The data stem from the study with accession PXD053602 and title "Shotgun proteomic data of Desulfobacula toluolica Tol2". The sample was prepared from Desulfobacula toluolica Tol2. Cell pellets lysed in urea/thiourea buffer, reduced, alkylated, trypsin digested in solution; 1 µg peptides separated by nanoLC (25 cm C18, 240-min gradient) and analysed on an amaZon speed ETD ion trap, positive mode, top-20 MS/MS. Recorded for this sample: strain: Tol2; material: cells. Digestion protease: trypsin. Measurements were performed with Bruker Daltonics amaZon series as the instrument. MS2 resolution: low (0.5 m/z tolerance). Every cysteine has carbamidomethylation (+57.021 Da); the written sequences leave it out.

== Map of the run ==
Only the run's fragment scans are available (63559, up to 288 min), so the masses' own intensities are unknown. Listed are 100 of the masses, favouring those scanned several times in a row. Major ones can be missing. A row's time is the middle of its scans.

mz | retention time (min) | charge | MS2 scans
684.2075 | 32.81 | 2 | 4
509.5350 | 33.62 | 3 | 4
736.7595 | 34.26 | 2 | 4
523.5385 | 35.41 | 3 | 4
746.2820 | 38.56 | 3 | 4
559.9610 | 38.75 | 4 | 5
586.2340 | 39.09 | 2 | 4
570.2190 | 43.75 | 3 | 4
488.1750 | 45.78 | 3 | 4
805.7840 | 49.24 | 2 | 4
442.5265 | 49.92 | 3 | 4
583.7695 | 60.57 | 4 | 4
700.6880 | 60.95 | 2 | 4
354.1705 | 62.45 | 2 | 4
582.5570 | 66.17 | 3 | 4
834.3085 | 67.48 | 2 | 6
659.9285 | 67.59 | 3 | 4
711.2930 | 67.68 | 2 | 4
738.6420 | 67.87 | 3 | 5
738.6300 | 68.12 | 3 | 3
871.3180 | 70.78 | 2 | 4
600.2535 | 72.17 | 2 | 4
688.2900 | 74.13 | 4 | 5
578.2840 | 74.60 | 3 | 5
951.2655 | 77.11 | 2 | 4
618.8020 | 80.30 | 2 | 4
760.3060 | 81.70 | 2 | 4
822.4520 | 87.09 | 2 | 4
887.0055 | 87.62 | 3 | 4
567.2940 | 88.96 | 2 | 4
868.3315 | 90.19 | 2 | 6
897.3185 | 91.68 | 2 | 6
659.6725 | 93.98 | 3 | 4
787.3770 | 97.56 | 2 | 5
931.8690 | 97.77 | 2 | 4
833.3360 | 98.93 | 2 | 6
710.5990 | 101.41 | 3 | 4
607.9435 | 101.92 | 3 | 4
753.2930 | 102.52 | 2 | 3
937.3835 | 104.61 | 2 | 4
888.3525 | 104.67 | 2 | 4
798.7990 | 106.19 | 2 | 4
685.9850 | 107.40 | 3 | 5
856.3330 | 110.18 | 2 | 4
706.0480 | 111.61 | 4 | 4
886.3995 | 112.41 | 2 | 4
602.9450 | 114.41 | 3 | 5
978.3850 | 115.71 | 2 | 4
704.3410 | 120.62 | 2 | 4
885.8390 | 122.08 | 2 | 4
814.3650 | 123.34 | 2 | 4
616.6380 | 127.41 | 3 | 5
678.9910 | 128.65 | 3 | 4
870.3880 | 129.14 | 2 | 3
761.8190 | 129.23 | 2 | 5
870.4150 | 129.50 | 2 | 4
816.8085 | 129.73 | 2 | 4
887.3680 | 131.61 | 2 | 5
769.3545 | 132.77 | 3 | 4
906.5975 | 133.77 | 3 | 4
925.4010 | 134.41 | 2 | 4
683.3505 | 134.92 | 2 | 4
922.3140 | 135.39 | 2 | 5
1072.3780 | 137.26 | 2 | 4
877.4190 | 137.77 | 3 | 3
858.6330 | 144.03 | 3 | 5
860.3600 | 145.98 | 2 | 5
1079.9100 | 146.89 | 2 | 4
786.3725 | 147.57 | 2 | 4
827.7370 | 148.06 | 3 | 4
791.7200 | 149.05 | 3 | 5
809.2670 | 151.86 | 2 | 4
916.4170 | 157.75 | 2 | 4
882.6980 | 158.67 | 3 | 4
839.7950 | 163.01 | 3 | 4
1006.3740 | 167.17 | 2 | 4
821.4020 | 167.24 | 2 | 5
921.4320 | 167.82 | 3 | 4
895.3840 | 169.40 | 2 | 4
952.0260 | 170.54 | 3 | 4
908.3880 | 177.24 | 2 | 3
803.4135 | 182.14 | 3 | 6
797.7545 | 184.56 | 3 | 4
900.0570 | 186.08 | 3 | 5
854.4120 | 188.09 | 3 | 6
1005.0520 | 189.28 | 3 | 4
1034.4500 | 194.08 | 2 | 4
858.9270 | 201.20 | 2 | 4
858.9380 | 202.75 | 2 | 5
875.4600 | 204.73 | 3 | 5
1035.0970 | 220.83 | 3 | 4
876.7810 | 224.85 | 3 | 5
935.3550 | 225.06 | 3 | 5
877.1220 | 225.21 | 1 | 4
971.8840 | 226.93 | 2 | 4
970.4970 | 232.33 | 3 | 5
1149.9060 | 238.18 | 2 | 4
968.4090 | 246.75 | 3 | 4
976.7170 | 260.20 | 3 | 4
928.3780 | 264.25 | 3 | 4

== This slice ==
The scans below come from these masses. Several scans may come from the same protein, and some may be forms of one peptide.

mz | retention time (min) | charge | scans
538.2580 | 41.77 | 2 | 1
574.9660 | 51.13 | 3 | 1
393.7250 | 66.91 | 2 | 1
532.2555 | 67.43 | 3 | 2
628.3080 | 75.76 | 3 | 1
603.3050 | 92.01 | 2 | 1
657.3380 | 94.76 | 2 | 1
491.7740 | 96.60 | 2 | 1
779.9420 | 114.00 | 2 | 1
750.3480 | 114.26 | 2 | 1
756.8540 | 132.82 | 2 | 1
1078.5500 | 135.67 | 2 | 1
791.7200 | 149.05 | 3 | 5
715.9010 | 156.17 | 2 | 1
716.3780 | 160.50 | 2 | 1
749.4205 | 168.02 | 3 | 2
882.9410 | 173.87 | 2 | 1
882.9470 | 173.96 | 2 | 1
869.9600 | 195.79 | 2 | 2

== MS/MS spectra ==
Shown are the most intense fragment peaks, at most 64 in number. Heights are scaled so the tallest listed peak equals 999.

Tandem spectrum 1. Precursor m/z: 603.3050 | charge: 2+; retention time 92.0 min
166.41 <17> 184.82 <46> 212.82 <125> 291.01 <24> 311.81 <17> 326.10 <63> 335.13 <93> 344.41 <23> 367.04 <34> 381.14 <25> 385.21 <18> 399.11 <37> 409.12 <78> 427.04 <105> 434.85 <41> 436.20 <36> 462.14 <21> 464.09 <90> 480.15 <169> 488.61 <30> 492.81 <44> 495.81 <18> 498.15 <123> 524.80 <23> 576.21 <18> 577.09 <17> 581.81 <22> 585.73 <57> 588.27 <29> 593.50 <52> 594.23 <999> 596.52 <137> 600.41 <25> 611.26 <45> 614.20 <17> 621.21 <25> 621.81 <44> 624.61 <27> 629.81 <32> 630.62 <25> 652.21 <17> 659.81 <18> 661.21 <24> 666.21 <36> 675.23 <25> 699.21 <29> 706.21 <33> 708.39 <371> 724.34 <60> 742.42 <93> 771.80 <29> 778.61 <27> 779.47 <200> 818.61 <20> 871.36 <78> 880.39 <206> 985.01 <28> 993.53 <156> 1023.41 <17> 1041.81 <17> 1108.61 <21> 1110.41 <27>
Assignment: PDLTAIMETSK
Confidence: 99%
From: Peptidyl-prolyl cis-trans isomerase (ppiA, K0NAG6)
Peak assignments:
594.23: precursor-H2O(2+)
708.39: y6
880.39: y8
779.47: y7
480.15: b5-H2O
993.53: y9
212.82: b2
498.15: b5
427.04: b4
335.13: y3
742.42: b7
464.09: y4
409.12: b4-H2O
871.36: b8
326.10: b3
724.34: b7-H2O
611.26: b6
399.11: a4
1108.61: y10

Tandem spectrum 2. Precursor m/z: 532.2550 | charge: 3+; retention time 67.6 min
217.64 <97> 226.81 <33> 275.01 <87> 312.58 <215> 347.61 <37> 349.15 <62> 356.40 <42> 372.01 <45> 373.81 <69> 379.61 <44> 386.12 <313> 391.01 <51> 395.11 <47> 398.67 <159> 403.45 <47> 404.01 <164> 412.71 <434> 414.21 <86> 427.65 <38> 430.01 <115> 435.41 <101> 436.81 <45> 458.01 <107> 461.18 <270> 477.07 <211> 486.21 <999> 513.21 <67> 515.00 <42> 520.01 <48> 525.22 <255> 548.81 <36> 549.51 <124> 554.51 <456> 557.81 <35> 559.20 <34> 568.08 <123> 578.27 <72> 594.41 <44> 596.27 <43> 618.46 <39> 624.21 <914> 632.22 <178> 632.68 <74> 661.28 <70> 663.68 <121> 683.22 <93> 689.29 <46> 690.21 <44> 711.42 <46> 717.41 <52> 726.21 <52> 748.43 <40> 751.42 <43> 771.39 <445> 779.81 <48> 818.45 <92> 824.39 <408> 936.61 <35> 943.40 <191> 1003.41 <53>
Assignment: VGARPDDLFYEGGAK
Confidence: 99%
From: Bifunctional protein FolD (folD, K0NHK9)
Peak assignments:
486.21: b9(2+)
624.21: y6
771.39: y7
412.71: b8(2+)
824.39: b8
386.12: y7(2+)
461.18: y5
312.58: y6(2+)
632.22: b11(2+)
568.08: b10(2+)
275.01: y3
578.27: b6-H2O
689.29: b13(2+)
596.27: b6
748.43: y14(2+)
557.81: y10(2+)

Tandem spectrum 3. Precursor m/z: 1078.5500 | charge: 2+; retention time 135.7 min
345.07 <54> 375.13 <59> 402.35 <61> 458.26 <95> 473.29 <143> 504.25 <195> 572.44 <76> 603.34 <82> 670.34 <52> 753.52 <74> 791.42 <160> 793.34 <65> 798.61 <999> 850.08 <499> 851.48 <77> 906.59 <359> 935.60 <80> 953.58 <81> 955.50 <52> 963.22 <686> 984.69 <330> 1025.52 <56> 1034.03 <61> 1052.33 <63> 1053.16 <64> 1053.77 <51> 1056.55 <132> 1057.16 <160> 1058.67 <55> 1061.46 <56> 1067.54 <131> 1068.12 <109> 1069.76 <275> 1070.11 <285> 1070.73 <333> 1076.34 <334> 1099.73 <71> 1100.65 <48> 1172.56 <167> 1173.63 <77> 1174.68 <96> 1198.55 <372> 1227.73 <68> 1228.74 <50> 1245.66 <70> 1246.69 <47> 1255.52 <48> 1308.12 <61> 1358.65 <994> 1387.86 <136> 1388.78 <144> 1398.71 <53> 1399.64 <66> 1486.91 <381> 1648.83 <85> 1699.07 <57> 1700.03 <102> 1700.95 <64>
Assignment: TENLPDVCKDADILVAAVGR
Confidence: 99%
From: Bifunctional protein FolD (folD, K0NHK9)
Peak assignments:
798.61: y8
1358.65: b12
963.22: b18(2+)
850.08: y16(2+)
1486.91: y14
906.59: y17(2+)
984.69: y10
1069.76: precursor-H2O(2+)
1172.56: b10
1388.78: y13+i
473.29: y5
1387.86: y13
458.26: b4
1173.63: b10+i
572.44: y6
1099.73: y11
1227.73: y12
402.35: y4
1699.07: y16
345.07: b3
670.34: b6
1228.74: y12+i
1100.65: y11+i

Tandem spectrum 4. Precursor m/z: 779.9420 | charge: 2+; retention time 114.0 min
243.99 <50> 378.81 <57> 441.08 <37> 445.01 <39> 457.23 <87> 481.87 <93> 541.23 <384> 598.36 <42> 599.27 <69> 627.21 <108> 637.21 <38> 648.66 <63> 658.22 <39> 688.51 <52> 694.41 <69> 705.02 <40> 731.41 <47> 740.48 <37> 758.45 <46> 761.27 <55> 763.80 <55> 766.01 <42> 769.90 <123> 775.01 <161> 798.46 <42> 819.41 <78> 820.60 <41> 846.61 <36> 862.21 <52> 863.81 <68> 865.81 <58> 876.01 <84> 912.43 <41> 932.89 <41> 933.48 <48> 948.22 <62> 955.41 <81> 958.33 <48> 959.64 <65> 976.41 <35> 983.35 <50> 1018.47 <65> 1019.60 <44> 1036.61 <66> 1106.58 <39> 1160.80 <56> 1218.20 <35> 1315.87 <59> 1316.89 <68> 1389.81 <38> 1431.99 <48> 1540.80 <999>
Assignment: KDVNGILMFSPLPK
Confidence: 99%
From: Bifunctional protein FolD (folD, K0NHK9)
Peak assignments:
541.23: y5
627.21: b6
457.23: b4
819.41: y7
599.27: a6
1018.47: b9
688.51: y6
1019.60: b9+i
820.60: y7+i
740.48: b7

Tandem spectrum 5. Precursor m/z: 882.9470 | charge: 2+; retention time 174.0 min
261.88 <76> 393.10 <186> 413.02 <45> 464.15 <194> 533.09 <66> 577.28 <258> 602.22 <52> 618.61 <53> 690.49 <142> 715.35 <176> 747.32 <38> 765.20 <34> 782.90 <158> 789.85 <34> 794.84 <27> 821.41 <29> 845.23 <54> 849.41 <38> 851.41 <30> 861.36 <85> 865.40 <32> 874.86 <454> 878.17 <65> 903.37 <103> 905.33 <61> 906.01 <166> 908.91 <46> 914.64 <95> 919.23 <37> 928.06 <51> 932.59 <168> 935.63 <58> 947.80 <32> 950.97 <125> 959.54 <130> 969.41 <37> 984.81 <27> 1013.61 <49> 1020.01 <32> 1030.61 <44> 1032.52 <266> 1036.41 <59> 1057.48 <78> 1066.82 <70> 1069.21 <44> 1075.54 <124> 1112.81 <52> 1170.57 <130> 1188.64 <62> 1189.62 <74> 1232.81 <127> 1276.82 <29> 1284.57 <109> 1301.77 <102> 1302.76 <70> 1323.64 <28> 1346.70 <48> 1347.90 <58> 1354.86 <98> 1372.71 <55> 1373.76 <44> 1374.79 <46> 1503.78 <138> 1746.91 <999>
Assignment: ISAFNSLENVILAMDK
Confidence: 99%
From: LL-diaminopimelate aminotransferase (dapL, K0NCC5)
Peak assignments:
874.86: precursor-NH3(2+)
1032.52: y9
577.28: y5
464.15: y4
393.10: y3
715.35: b7-H2O
782.90: y14(2+)
690.49: y6
1503.78: b14
959.54: b9-NH3
1170.57: b11-H2O
1232.81: y11
1075.54: b10
1284.57: b12-NH3
903.37: y8
1301.77: b12
1354.86: b13-H2O
1057.48: b10-H2O
1302.76: b12+i
533.09: b5
1188.64: b11
1372.71: b13
602.22: b6-H2O
1346.70: y12
1373.76: b13+i
747.32: y13(2+)

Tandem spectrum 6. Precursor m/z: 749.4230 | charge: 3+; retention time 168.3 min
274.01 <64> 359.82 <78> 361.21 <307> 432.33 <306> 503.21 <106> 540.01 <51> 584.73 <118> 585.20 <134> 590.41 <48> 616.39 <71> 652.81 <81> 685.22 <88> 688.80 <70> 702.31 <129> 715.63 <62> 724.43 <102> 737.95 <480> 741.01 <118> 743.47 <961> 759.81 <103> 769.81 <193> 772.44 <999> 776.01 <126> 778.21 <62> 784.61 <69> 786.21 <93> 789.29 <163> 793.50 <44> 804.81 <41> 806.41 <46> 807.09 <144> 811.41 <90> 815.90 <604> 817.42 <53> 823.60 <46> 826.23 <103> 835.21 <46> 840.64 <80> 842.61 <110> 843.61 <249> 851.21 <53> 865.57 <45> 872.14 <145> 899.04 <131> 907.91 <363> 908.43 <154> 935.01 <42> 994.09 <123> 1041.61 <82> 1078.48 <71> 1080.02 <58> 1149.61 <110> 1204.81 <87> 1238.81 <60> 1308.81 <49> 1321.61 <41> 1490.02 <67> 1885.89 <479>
Assignment: SNSLVIIHDVPEVAGVIAATLK
Confidence: 99%
From: Uncharacterized protein, related to rhodanese (TOL2_C28060, K0NHX4)
Peak assignments:
772.44: y8
743.47: precursor-H2O(3+)
815.90: b16(2+)
737.95: b14(2+)
1885.89: b19
907.91: b18(2+)
361.21: y3
432.33: y4
843.61: y9
807.09: b16-H2O(2+)
585.20: y12(2+)
899.04: b18-H2O(2+)
702.31: b13(2+)
994.09: b20(2+)
503.21: y5
1041.61: b21-H2O(2+)
652.81: b12(2+)
616.39: y6
1078.48: b10
715.63: y7
1080.02: y21(2+)
817.42: y16(2+)
540.01: b10(2+)

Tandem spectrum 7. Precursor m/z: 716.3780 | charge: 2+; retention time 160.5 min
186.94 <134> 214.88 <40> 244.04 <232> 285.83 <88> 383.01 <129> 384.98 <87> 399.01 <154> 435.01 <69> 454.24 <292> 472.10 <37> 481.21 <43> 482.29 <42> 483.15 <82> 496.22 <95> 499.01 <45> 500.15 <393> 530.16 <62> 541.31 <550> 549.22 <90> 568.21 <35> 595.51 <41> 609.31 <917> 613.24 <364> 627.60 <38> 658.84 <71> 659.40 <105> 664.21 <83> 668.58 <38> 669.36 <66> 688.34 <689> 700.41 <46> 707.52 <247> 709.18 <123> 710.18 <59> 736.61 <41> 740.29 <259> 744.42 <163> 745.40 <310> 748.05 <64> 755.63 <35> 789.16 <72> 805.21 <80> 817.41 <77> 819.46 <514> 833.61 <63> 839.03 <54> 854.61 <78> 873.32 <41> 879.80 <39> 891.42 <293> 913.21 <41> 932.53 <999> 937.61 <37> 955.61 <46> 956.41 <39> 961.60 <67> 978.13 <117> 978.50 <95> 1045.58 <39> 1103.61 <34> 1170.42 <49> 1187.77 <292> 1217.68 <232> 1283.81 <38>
Against scan 4, this peptide measures about 127.13 Da lighter. Recurring here: scan 4's y5, y6 and y7. Shifted by that mass: that scan's b6 to 500.15 (b5 here), b7 to 613.24 (b6 here), b9 to 891.42 (b8 here).
Assignment: DVN(deam)GILMFSPLPK
Confidence: 95%
From: Bifunctional protein FolD (folD, K0NHK9)
Peak assignments:
932.53: y8
609.31: y11(2+)
688.34: y6
541.31: y5
819.46: y7
500.15: b5
613.24: b6
891.42: b8
454.24: y4
707.52: precursor-H2O(2+)
244.04: y2
1217.68: y11
744.42: b7
186.94: a2
978.50: b9
483.15: b5-NH3
658.84: y12(2+)
873.32: b8-H2O
1045.58: y9

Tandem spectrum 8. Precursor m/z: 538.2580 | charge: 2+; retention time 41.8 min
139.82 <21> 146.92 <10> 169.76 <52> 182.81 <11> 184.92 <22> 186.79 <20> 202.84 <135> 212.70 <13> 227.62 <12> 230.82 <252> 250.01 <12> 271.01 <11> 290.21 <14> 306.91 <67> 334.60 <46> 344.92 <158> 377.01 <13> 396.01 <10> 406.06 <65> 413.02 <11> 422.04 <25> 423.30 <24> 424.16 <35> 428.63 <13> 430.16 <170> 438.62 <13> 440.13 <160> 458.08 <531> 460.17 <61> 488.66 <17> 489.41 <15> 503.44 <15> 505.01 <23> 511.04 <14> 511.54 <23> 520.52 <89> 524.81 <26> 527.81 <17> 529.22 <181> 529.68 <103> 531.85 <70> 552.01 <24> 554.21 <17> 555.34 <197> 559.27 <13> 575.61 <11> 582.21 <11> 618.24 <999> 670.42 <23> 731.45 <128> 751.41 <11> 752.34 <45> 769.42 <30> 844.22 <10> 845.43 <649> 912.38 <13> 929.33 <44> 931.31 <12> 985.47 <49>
Compared with scan 3, the neutral mass is about 1080.58 Da lighter. Recurring here: scan 3's b3, b4 and b6. Shifted by that mass: scan 3's y13 to 306.91 (y2 here), y14 to 406.06 (y3 here), y16 to 618.24 (y5 here).
Assignment: TENLPDVCK
Confidence: 99%
From: Bifunctional protein FolD (folD, K0NHK9)
Peak assignments:
618.24: y5
845.43: y7
458.08: b4
230.82: b2
555.34: b5
529.22: precursor-H2O(2+)
430.16: a4
440.13: b4-H2O
344.92: b3
202.84: a2
731.45: y6
306.91: y2
406.06: y3
752.34: b7-NH3
929.33: b8
769.42: b7
423.30: y7(2+)
670.42: b6

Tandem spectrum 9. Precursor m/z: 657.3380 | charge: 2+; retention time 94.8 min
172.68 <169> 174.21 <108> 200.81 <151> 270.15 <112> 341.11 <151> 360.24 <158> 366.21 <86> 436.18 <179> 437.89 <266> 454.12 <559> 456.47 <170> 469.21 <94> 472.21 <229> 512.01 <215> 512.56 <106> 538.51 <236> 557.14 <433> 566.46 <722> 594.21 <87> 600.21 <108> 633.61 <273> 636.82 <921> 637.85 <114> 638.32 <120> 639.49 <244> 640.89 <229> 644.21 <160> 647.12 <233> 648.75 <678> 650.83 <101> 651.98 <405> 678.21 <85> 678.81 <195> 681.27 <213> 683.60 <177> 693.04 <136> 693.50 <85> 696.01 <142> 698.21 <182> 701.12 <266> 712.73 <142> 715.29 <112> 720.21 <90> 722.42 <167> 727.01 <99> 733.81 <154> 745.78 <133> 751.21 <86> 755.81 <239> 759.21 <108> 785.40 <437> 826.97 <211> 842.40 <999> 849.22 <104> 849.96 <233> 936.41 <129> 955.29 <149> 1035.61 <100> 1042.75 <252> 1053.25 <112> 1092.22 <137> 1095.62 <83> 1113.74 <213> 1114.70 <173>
Assignment: TVASLGFDYVGGK
Confidence: 99%
From: LL-diaminopimelate aminotransferase (dapL, K0NCC5)
Peak assignments:
842.40: y8
648.75: precursor-H2O(2+)
454.12: b5-H2O
785.40: y7
557.14: y11(2+)
472.21: b5
1113.74: y11
1114.70: y11+i
360.24: y4
341.11: b4-H2O
936.41: b9-H2O
638.32: y6
1035.61: b10-H2O

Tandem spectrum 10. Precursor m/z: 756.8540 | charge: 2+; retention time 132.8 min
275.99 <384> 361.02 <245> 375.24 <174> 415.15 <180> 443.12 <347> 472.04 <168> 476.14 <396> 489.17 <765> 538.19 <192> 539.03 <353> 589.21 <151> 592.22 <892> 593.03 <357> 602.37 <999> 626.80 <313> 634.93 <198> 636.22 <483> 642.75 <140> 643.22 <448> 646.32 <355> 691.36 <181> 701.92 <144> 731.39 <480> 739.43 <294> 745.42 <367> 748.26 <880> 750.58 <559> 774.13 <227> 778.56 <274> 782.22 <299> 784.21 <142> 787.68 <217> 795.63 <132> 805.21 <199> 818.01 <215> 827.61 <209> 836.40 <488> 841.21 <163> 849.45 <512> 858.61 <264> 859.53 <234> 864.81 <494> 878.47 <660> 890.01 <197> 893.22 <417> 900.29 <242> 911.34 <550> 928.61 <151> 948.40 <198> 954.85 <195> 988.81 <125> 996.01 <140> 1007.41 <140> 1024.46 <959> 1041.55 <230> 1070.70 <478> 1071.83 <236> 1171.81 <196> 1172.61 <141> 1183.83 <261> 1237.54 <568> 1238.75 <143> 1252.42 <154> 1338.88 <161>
Assignment: DLNEYFELNVTR
Confidence: 99%
From: Small ribosomal subunit protein uS9 (rpsI, K0NF10)
Peak assignments:
602.37: y5
1024.46: b8
489.17: y4
878.47: y7
1237.54: b10
911.34: b7
731.39: y6
782.22: b6
1041.55: y8
375.24: y3
472.04: b4
642.75: y10(2+)
1007.41: b8-NH3

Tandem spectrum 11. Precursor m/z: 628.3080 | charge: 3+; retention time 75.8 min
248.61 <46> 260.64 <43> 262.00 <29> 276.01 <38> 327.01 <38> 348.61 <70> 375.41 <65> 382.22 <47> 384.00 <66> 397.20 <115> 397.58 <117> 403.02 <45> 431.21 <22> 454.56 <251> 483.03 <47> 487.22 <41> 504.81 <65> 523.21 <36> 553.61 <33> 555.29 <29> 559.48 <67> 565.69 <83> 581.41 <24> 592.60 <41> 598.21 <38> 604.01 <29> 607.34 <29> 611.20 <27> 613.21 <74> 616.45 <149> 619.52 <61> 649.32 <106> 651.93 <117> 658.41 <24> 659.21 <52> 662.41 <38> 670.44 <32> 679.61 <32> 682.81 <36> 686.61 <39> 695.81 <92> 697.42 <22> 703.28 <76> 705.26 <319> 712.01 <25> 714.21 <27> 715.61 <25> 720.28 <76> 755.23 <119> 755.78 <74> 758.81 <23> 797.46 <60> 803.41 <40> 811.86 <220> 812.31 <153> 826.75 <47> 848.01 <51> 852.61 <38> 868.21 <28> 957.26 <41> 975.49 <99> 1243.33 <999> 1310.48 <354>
Assignment: GMTLAVDETGDPHEAIAR
Confidence: 98%
From: Predicted 2-hydroxyglutaryl-CoA dehydratase, D component (TOL2_C40260, K0NKT7)
Peak assignments:
1310.48: y12
705.26: y13(2+)
397.58: y7(2+)
975.49: b10
565.69: y16(3+)
559.48: y5
797.46: y15(2+)
848.01: y16(2+)
670.44: b7-H2O
555.29: b6-H2O

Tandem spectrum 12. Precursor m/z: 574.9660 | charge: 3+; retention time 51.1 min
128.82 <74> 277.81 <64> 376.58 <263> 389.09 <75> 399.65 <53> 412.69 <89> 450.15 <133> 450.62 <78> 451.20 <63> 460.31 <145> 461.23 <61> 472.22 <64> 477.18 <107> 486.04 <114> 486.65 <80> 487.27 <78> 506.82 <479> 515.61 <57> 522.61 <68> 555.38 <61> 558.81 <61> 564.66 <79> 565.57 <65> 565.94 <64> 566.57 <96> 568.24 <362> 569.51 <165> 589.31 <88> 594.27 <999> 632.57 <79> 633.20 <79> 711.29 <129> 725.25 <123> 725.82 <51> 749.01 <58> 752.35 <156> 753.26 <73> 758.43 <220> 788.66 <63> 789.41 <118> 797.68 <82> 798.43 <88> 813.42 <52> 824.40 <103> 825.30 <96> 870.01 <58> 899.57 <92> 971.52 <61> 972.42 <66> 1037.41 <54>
Relative to scan 2, the neutral mass is about 128.13 Da heavier. Recurring here: scan 2's b8, b8(2+), b9(2+), b10(2+) and b11(2+). Moved by the same mass, divided by the ion's charge: scan 2's y5 to 589.31 (y6 here), y6 to 752.35 (y7 here), y7 to 899.57 (y8 here), y7(2+) to 450.15 (y8(2+) here).
Assignment: VGARPDDLFYEGGAKK
Confidence: 99%
From: Bifunctional protein FolD (folD, K0NHK9)
Peak assignments:
506.82: y9(2+)
568.24: b10(2+)
376.58: y10(3+) or y7(2+)
752.35: y7
460.31: y5
450.15: y8(2+)
711.29: b7
725.25: b14(2+)
486.04: b9(2+)
477.18: b9-H2O(2+)
824.40: b8
899.57: y8
412.69: b8(2+)
589.31: y6
632.57: b11(2+)
753.26: y7+i
971.52: b9
461.23: y5+i
555.38: y10-H2O(2+)
558.81: b10-H2O(2+)

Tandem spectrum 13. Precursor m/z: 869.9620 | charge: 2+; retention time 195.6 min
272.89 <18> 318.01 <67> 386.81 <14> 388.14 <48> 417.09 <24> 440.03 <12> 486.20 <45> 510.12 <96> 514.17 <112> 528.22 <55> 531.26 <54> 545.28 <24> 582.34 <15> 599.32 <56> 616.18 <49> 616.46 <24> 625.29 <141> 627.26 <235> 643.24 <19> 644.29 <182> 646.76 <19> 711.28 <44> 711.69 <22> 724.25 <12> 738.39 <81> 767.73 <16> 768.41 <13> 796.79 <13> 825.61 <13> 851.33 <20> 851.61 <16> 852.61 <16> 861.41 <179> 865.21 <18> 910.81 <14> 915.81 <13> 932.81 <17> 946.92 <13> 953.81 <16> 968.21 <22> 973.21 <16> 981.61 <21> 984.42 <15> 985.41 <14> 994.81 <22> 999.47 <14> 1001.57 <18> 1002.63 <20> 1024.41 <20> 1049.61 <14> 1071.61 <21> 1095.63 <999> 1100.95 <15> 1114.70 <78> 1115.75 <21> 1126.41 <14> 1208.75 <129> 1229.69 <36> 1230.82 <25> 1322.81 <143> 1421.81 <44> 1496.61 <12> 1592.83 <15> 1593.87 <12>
Assignment: FGIVNLPFLIDSFEK
Confidence: 99%
From: DctP9: TRAP dicarboxylate transporter periplasmic binding protein (dctP9, K0N7S3)
Peak assignments:
1095.63: y9
627.26: b6-NH3
644.29: b6
1322.81: y11
625.29: y5
1208.75: y10
514.17: b5-NH3
510.12: y4
738.39: y6
1114.70: b10
531.26: b5
1421.81: y12
711.28: y12(2+)
1229.69: b11
1230.82: b11+i
616.46: a6
981.61: y8-NH3
1115.75: b10+i
851.33: y7
1001.57: b9
1592.83: b14
1593.87: b14+i

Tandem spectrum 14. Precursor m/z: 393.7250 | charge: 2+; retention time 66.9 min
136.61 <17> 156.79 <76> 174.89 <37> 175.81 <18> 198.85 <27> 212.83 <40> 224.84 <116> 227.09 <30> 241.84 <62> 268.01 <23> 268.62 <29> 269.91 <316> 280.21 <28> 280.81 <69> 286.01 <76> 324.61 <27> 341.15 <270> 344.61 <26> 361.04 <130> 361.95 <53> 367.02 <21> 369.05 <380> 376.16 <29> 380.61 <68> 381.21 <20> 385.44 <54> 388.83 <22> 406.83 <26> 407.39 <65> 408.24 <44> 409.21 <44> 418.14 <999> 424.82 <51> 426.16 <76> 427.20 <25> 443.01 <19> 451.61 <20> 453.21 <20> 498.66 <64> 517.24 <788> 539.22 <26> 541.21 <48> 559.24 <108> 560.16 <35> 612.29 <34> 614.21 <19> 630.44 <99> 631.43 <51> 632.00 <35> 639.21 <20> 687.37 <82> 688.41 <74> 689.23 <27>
Assignment: VGIVGWR
Confidence: 99%
From: Aspartate-semialdehyde dehydrogenase (asd, K0NAE8)
Peak assignments:
418.14: y3
517.24: y4
369.05: b4
269.91: b3
341.15: a4
361.04: y2
630.44: y5
687.37: y6
426.16: b5
631.43: y5+i
174.89: y1
612.29: b6
427.20: b5+i

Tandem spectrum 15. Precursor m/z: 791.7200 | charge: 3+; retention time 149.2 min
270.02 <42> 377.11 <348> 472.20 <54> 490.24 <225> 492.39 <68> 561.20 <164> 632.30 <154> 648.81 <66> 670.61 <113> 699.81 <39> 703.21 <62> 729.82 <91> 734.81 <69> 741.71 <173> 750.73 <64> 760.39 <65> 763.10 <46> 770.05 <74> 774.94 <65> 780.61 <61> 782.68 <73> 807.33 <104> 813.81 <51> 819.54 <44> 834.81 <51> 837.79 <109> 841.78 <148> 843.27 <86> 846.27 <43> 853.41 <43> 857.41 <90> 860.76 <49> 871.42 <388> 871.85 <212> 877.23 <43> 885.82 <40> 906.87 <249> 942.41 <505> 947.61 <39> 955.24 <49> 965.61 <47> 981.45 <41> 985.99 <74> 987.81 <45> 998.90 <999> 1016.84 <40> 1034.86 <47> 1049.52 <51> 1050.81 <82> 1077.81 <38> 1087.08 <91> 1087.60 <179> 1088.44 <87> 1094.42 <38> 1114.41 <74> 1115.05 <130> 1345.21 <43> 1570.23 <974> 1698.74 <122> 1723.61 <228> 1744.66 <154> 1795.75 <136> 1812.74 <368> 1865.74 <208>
Assignment: TVASQSDFHLDLDAIQAAITEK
Confidence: 90%
From: Aminotransferase (aspC, K0NIN9)
Peak assignments:
998.90: b19(2+)
942.41: b18(2+)
871.42: b16(2+)
1812.74: b17
377.11: y3
906.87: b17(2+)
490.24: y4
1865.74: b18-H2O
741.71: b14-H2O(2+)
561.20: y5
632.30: y6
1795.75: b17-NH3
807.33: b15(2+)
1087.08: y20(2+)
843.27: y15(2+)
648.81: b12-H2O(2+)
750.73: b14(2+)
472.20: y4-H2O
1049.52: b20(2+)

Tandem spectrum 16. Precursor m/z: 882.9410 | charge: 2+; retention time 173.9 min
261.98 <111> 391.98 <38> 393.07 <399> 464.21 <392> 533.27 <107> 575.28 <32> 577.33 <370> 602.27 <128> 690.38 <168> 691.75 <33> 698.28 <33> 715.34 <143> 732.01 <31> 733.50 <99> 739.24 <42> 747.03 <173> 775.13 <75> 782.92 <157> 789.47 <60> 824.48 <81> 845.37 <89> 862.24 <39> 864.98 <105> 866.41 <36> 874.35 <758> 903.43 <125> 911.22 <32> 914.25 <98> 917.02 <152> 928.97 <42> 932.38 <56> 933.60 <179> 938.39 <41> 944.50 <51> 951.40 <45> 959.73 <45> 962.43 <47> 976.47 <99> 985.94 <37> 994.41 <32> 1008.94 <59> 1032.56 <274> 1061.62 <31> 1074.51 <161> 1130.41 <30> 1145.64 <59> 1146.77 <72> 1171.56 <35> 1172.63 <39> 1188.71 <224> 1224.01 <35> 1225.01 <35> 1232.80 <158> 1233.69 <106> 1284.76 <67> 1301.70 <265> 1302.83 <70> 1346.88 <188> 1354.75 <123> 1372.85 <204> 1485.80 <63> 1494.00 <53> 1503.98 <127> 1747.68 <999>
The same precursor as scan 5 and at about the same time. Shared peaks include scan 5's y4, y5, y6, y8, y9, y11, y12 and y14(2+).
Assignment: ISAFNSLENVILAMDK
Confidence: 99%
From: LL-diaminopimelate aminotransferase (dapL, K0NCC5)
Peak assignments:
874.35: precursor-H2O(2+)
393.07: y3
464.21: y4
577.33: y5
1032.56: y9
1301.70: b12
1188.71: b11
1372.85: b13
1346.88: y12
690.38: y6
1232.80: y11
782.92: y14(2+)
715.34: b7-H2O
602.27: b6-H2O
1503.98: b14
903.43: y8
1354.75: b13-H2O
261.98: y2
533.27: b5
1233.69: y11+i
976.47: b9
733.50: b7
845.37: b8-NH3
1302.83: b12+i
1284.76: b12-NH3
1485.80: b14-H2O
789.47: y7
1145.64: y10
862.24: b8
1171.56: b11-NH3

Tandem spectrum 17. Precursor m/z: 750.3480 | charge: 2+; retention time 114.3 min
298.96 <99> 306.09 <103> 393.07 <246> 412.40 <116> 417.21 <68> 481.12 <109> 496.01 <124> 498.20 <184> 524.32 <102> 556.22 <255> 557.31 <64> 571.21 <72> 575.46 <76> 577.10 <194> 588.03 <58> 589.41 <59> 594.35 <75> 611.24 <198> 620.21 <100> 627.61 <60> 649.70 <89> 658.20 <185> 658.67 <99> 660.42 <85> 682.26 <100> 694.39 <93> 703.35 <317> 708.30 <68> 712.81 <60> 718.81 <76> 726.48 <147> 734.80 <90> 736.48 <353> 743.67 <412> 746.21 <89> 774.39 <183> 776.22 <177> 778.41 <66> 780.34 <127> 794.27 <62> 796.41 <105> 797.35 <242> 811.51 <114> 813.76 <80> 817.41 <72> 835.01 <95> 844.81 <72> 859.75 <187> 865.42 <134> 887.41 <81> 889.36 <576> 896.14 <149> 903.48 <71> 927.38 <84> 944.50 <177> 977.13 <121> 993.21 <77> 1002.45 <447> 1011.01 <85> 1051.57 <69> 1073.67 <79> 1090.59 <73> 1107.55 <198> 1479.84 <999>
Assignment: LAQNAIDAFYSMR
Confidence: 99%
From: Predicted AAA ATPase chaperone (TOL2_C42830, K0NCY2)
Peak assignments:
889.36: y7
1002.45: y8
703.35: y5
556.22: y4
393.07: y3
797.35: b8
1107.55: b10
611.24: b6
658.20: y11(2+)
498.20: b5
774.39: y6
944.50: b9
726.48: b7
780.34: b8-NH3
481.12: b5-NH3
306.09: y2
927.38: b9-NH3
1073.67: y9
1090.59: b10-NH3
708.30: b7-H2O
557.31: y4+i

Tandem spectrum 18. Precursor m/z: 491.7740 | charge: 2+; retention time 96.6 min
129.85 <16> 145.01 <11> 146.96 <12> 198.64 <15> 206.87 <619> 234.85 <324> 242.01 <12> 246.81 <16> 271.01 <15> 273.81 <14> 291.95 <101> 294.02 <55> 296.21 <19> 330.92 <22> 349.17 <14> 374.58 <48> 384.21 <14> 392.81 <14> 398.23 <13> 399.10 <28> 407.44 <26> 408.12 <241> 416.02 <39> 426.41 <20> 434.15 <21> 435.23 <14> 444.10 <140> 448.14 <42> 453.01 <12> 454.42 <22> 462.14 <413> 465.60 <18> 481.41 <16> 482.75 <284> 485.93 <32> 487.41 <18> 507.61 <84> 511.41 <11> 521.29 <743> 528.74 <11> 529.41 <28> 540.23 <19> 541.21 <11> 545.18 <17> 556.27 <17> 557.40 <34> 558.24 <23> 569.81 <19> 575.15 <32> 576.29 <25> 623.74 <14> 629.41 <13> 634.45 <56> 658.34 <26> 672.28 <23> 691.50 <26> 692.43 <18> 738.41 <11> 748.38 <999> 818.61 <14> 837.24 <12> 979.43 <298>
Assignment: SFGGIINFK
Confidence: 99%
From: TonB-dependent receptor (TOL2_C37560, K0NSF6)
Peak assignments:
748.38: y7
521.29: y4
206.87: a2
462.14: b5
234.85: b2
482.75: precursor-H2O(2+)
408.12: y3
444.10: b5-H2O
291.95: b3
634.45: y5
294.02: y2
374.58: y7(2+)
448.14: y8(2+)
557.40: b6-H2O
575.15: b6
691.50: y6
672.28: b7-NH3
330.92: b4-H2O
434.15: a5

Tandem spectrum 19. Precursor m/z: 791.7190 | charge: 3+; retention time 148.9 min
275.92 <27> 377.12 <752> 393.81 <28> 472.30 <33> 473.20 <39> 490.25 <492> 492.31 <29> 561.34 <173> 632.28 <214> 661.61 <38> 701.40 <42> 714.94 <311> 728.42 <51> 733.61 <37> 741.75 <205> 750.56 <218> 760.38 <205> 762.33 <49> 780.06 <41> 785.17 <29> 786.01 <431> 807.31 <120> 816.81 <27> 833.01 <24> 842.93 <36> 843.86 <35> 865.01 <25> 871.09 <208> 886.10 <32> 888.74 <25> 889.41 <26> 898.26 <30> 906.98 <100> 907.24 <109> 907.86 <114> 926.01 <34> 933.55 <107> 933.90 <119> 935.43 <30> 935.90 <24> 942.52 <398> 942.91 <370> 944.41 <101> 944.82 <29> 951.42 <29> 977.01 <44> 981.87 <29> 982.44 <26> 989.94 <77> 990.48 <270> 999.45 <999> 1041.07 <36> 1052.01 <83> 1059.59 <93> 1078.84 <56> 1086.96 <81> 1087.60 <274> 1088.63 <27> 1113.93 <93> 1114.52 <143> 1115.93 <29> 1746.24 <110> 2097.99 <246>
Same precursor as scan 15 and at about the same time. Recurring here: that scan's b17(2+), b18(2+), y3, y4, y5, y6, y15(2+) and y20(2+).
Assignment: TVASQSDFHLDLDAIQAAITEK
Confidence: 99%
From: Aminotransferase (aspC, K0NIN9)
Peak assignments:
999.45: b19(2+)
377.12: y3
490.25: y4
786.01: precursor-H2O(3+)
942.52: b18(2+)
714.94: b13(2+)
2097.99: b20
750.56: b14(2+)
632.28: y6
871.09: b16(2+)
760.38: y7
741.75: b14-H2O(2+)
561.34: y5
1114.52: b21(2+)
807.31: b15(2+)
907.24: b17(2+)
933.55: b18-H2O(2+)
944.41: y9 or y17(2+)
1059.59: y10
1052.01: y19(2+)
1086.96: y20(2+)
989.94: b19-H2O(2+)
842.93: y15(2+)
472.30: y4-H2O

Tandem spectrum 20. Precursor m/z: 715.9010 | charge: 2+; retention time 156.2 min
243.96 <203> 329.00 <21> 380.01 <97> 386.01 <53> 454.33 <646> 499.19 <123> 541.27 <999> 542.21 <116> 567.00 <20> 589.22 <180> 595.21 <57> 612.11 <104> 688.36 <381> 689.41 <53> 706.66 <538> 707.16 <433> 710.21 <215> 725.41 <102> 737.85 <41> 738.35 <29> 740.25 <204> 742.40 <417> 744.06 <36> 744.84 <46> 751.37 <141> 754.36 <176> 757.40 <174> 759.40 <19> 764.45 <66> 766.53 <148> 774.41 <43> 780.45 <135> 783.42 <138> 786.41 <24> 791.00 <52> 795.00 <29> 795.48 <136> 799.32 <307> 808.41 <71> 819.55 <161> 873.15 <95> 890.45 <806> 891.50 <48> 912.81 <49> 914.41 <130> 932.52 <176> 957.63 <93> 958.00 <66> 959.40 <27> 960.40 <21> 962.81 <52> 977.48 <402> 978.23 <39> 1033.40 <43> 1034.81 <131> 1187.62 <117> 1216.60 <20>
Against scan 7, this peptide measures about 0.95 Da lighter. Shared peaks include that scan's y4, y5, y6, y7 and y8.
Assignment: DVNGILMFSPLPK
Confidence: 99%
From: Bifunctional protein FolD (folD, K0NHK9)
Peak assignments:
541.27: y5
890.45: b8
454.33: y4
706.66: precursor-H2O(2+)
977.48: b9
688.36: y6
932.52: y8
819.55: y7
499.19: b5
1187.62: b11
542.21: y5+i
725.41: b7-H2O
595.21: b6-NH3
689.41: y6+i
891.50: b8+i
959.40: b9-H2O
329.00: b3
1216.60: y11

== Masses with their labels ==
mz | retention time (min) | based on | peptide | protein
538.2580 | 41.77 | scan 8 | TENLPDVCK | folD
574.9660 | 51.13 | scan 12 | VGARPDDLFYEGGAKK | folD
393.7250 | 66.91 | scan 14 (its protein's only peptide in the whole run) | VGIVGWR | asd (rests on one peptide)
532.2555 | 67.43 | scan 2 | VGARPDDLFYEGGAK | folD
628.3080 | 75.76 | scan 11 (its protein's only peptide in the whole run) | GMTLAVDETGDPHEAIAR | Predicted 2-hydroxyglutaryl-CoA dehydratase, D component (K0NKT7) (rests on one peptide)
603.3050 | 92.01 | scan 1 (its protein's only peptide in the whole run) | PDLTAIMETSK | ppiA (rests on one peptide)
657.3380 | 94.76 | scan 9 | TVASLGFDYVGGK | dapL
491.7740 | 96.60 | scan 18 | SFGGIINFK | TonB-dependent receptor (K0NSF6)
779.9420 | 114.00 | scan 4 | KDVNGILMFSPLPK | folD
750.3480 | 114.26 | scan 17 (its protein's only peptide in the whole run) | LAQNAIDAFYSMR | Predicted AAA ATPase chaperone (K0NCY2) (rests on one peptide)
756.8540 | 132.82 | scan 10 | DLNEYFELNVTR | rpsI
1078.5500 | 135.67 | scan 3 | TENLPDVCKDADILVAAVGR | folD
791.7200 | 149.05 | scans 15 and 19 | TVASQSDFHLDLDAIQAAITEK | aspC
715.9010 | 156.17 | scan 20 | DVNGILMFSPLPK | folD
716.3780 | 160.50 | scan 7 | DVN(deam)GILMFSPLPK | folD
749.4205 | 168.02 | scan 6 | SNSLVIIHDVPEVAGVIAATLK | Uncharacterized protein, related to rhodanese (K0NHX4)
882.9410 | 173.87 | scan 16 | ISAFNSLENVILAMDK | dapL
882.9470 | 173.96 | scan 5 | ISAFNSLENVILAMDK | dapL
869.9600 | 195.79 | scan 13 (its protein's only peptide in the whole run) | FGIVNLPFLIDSFEK | dctP9 (rests on one peptide)

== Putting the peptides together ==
- Scans 2, 3, 4, 7, 8, 12 and 20: 6 peptides of Bifunctional protein FolD (folD, K0NHK9). These scans cover residues 39-54, 88-101 and 192-211 of its 285 residues.
- Scans 5, 9 and 16: 2 peptides of LL-diaminopimelate aminotransferase (dapL, K0NCC5). These scans cover residues 330-342 and 387-402 of its 414 residues.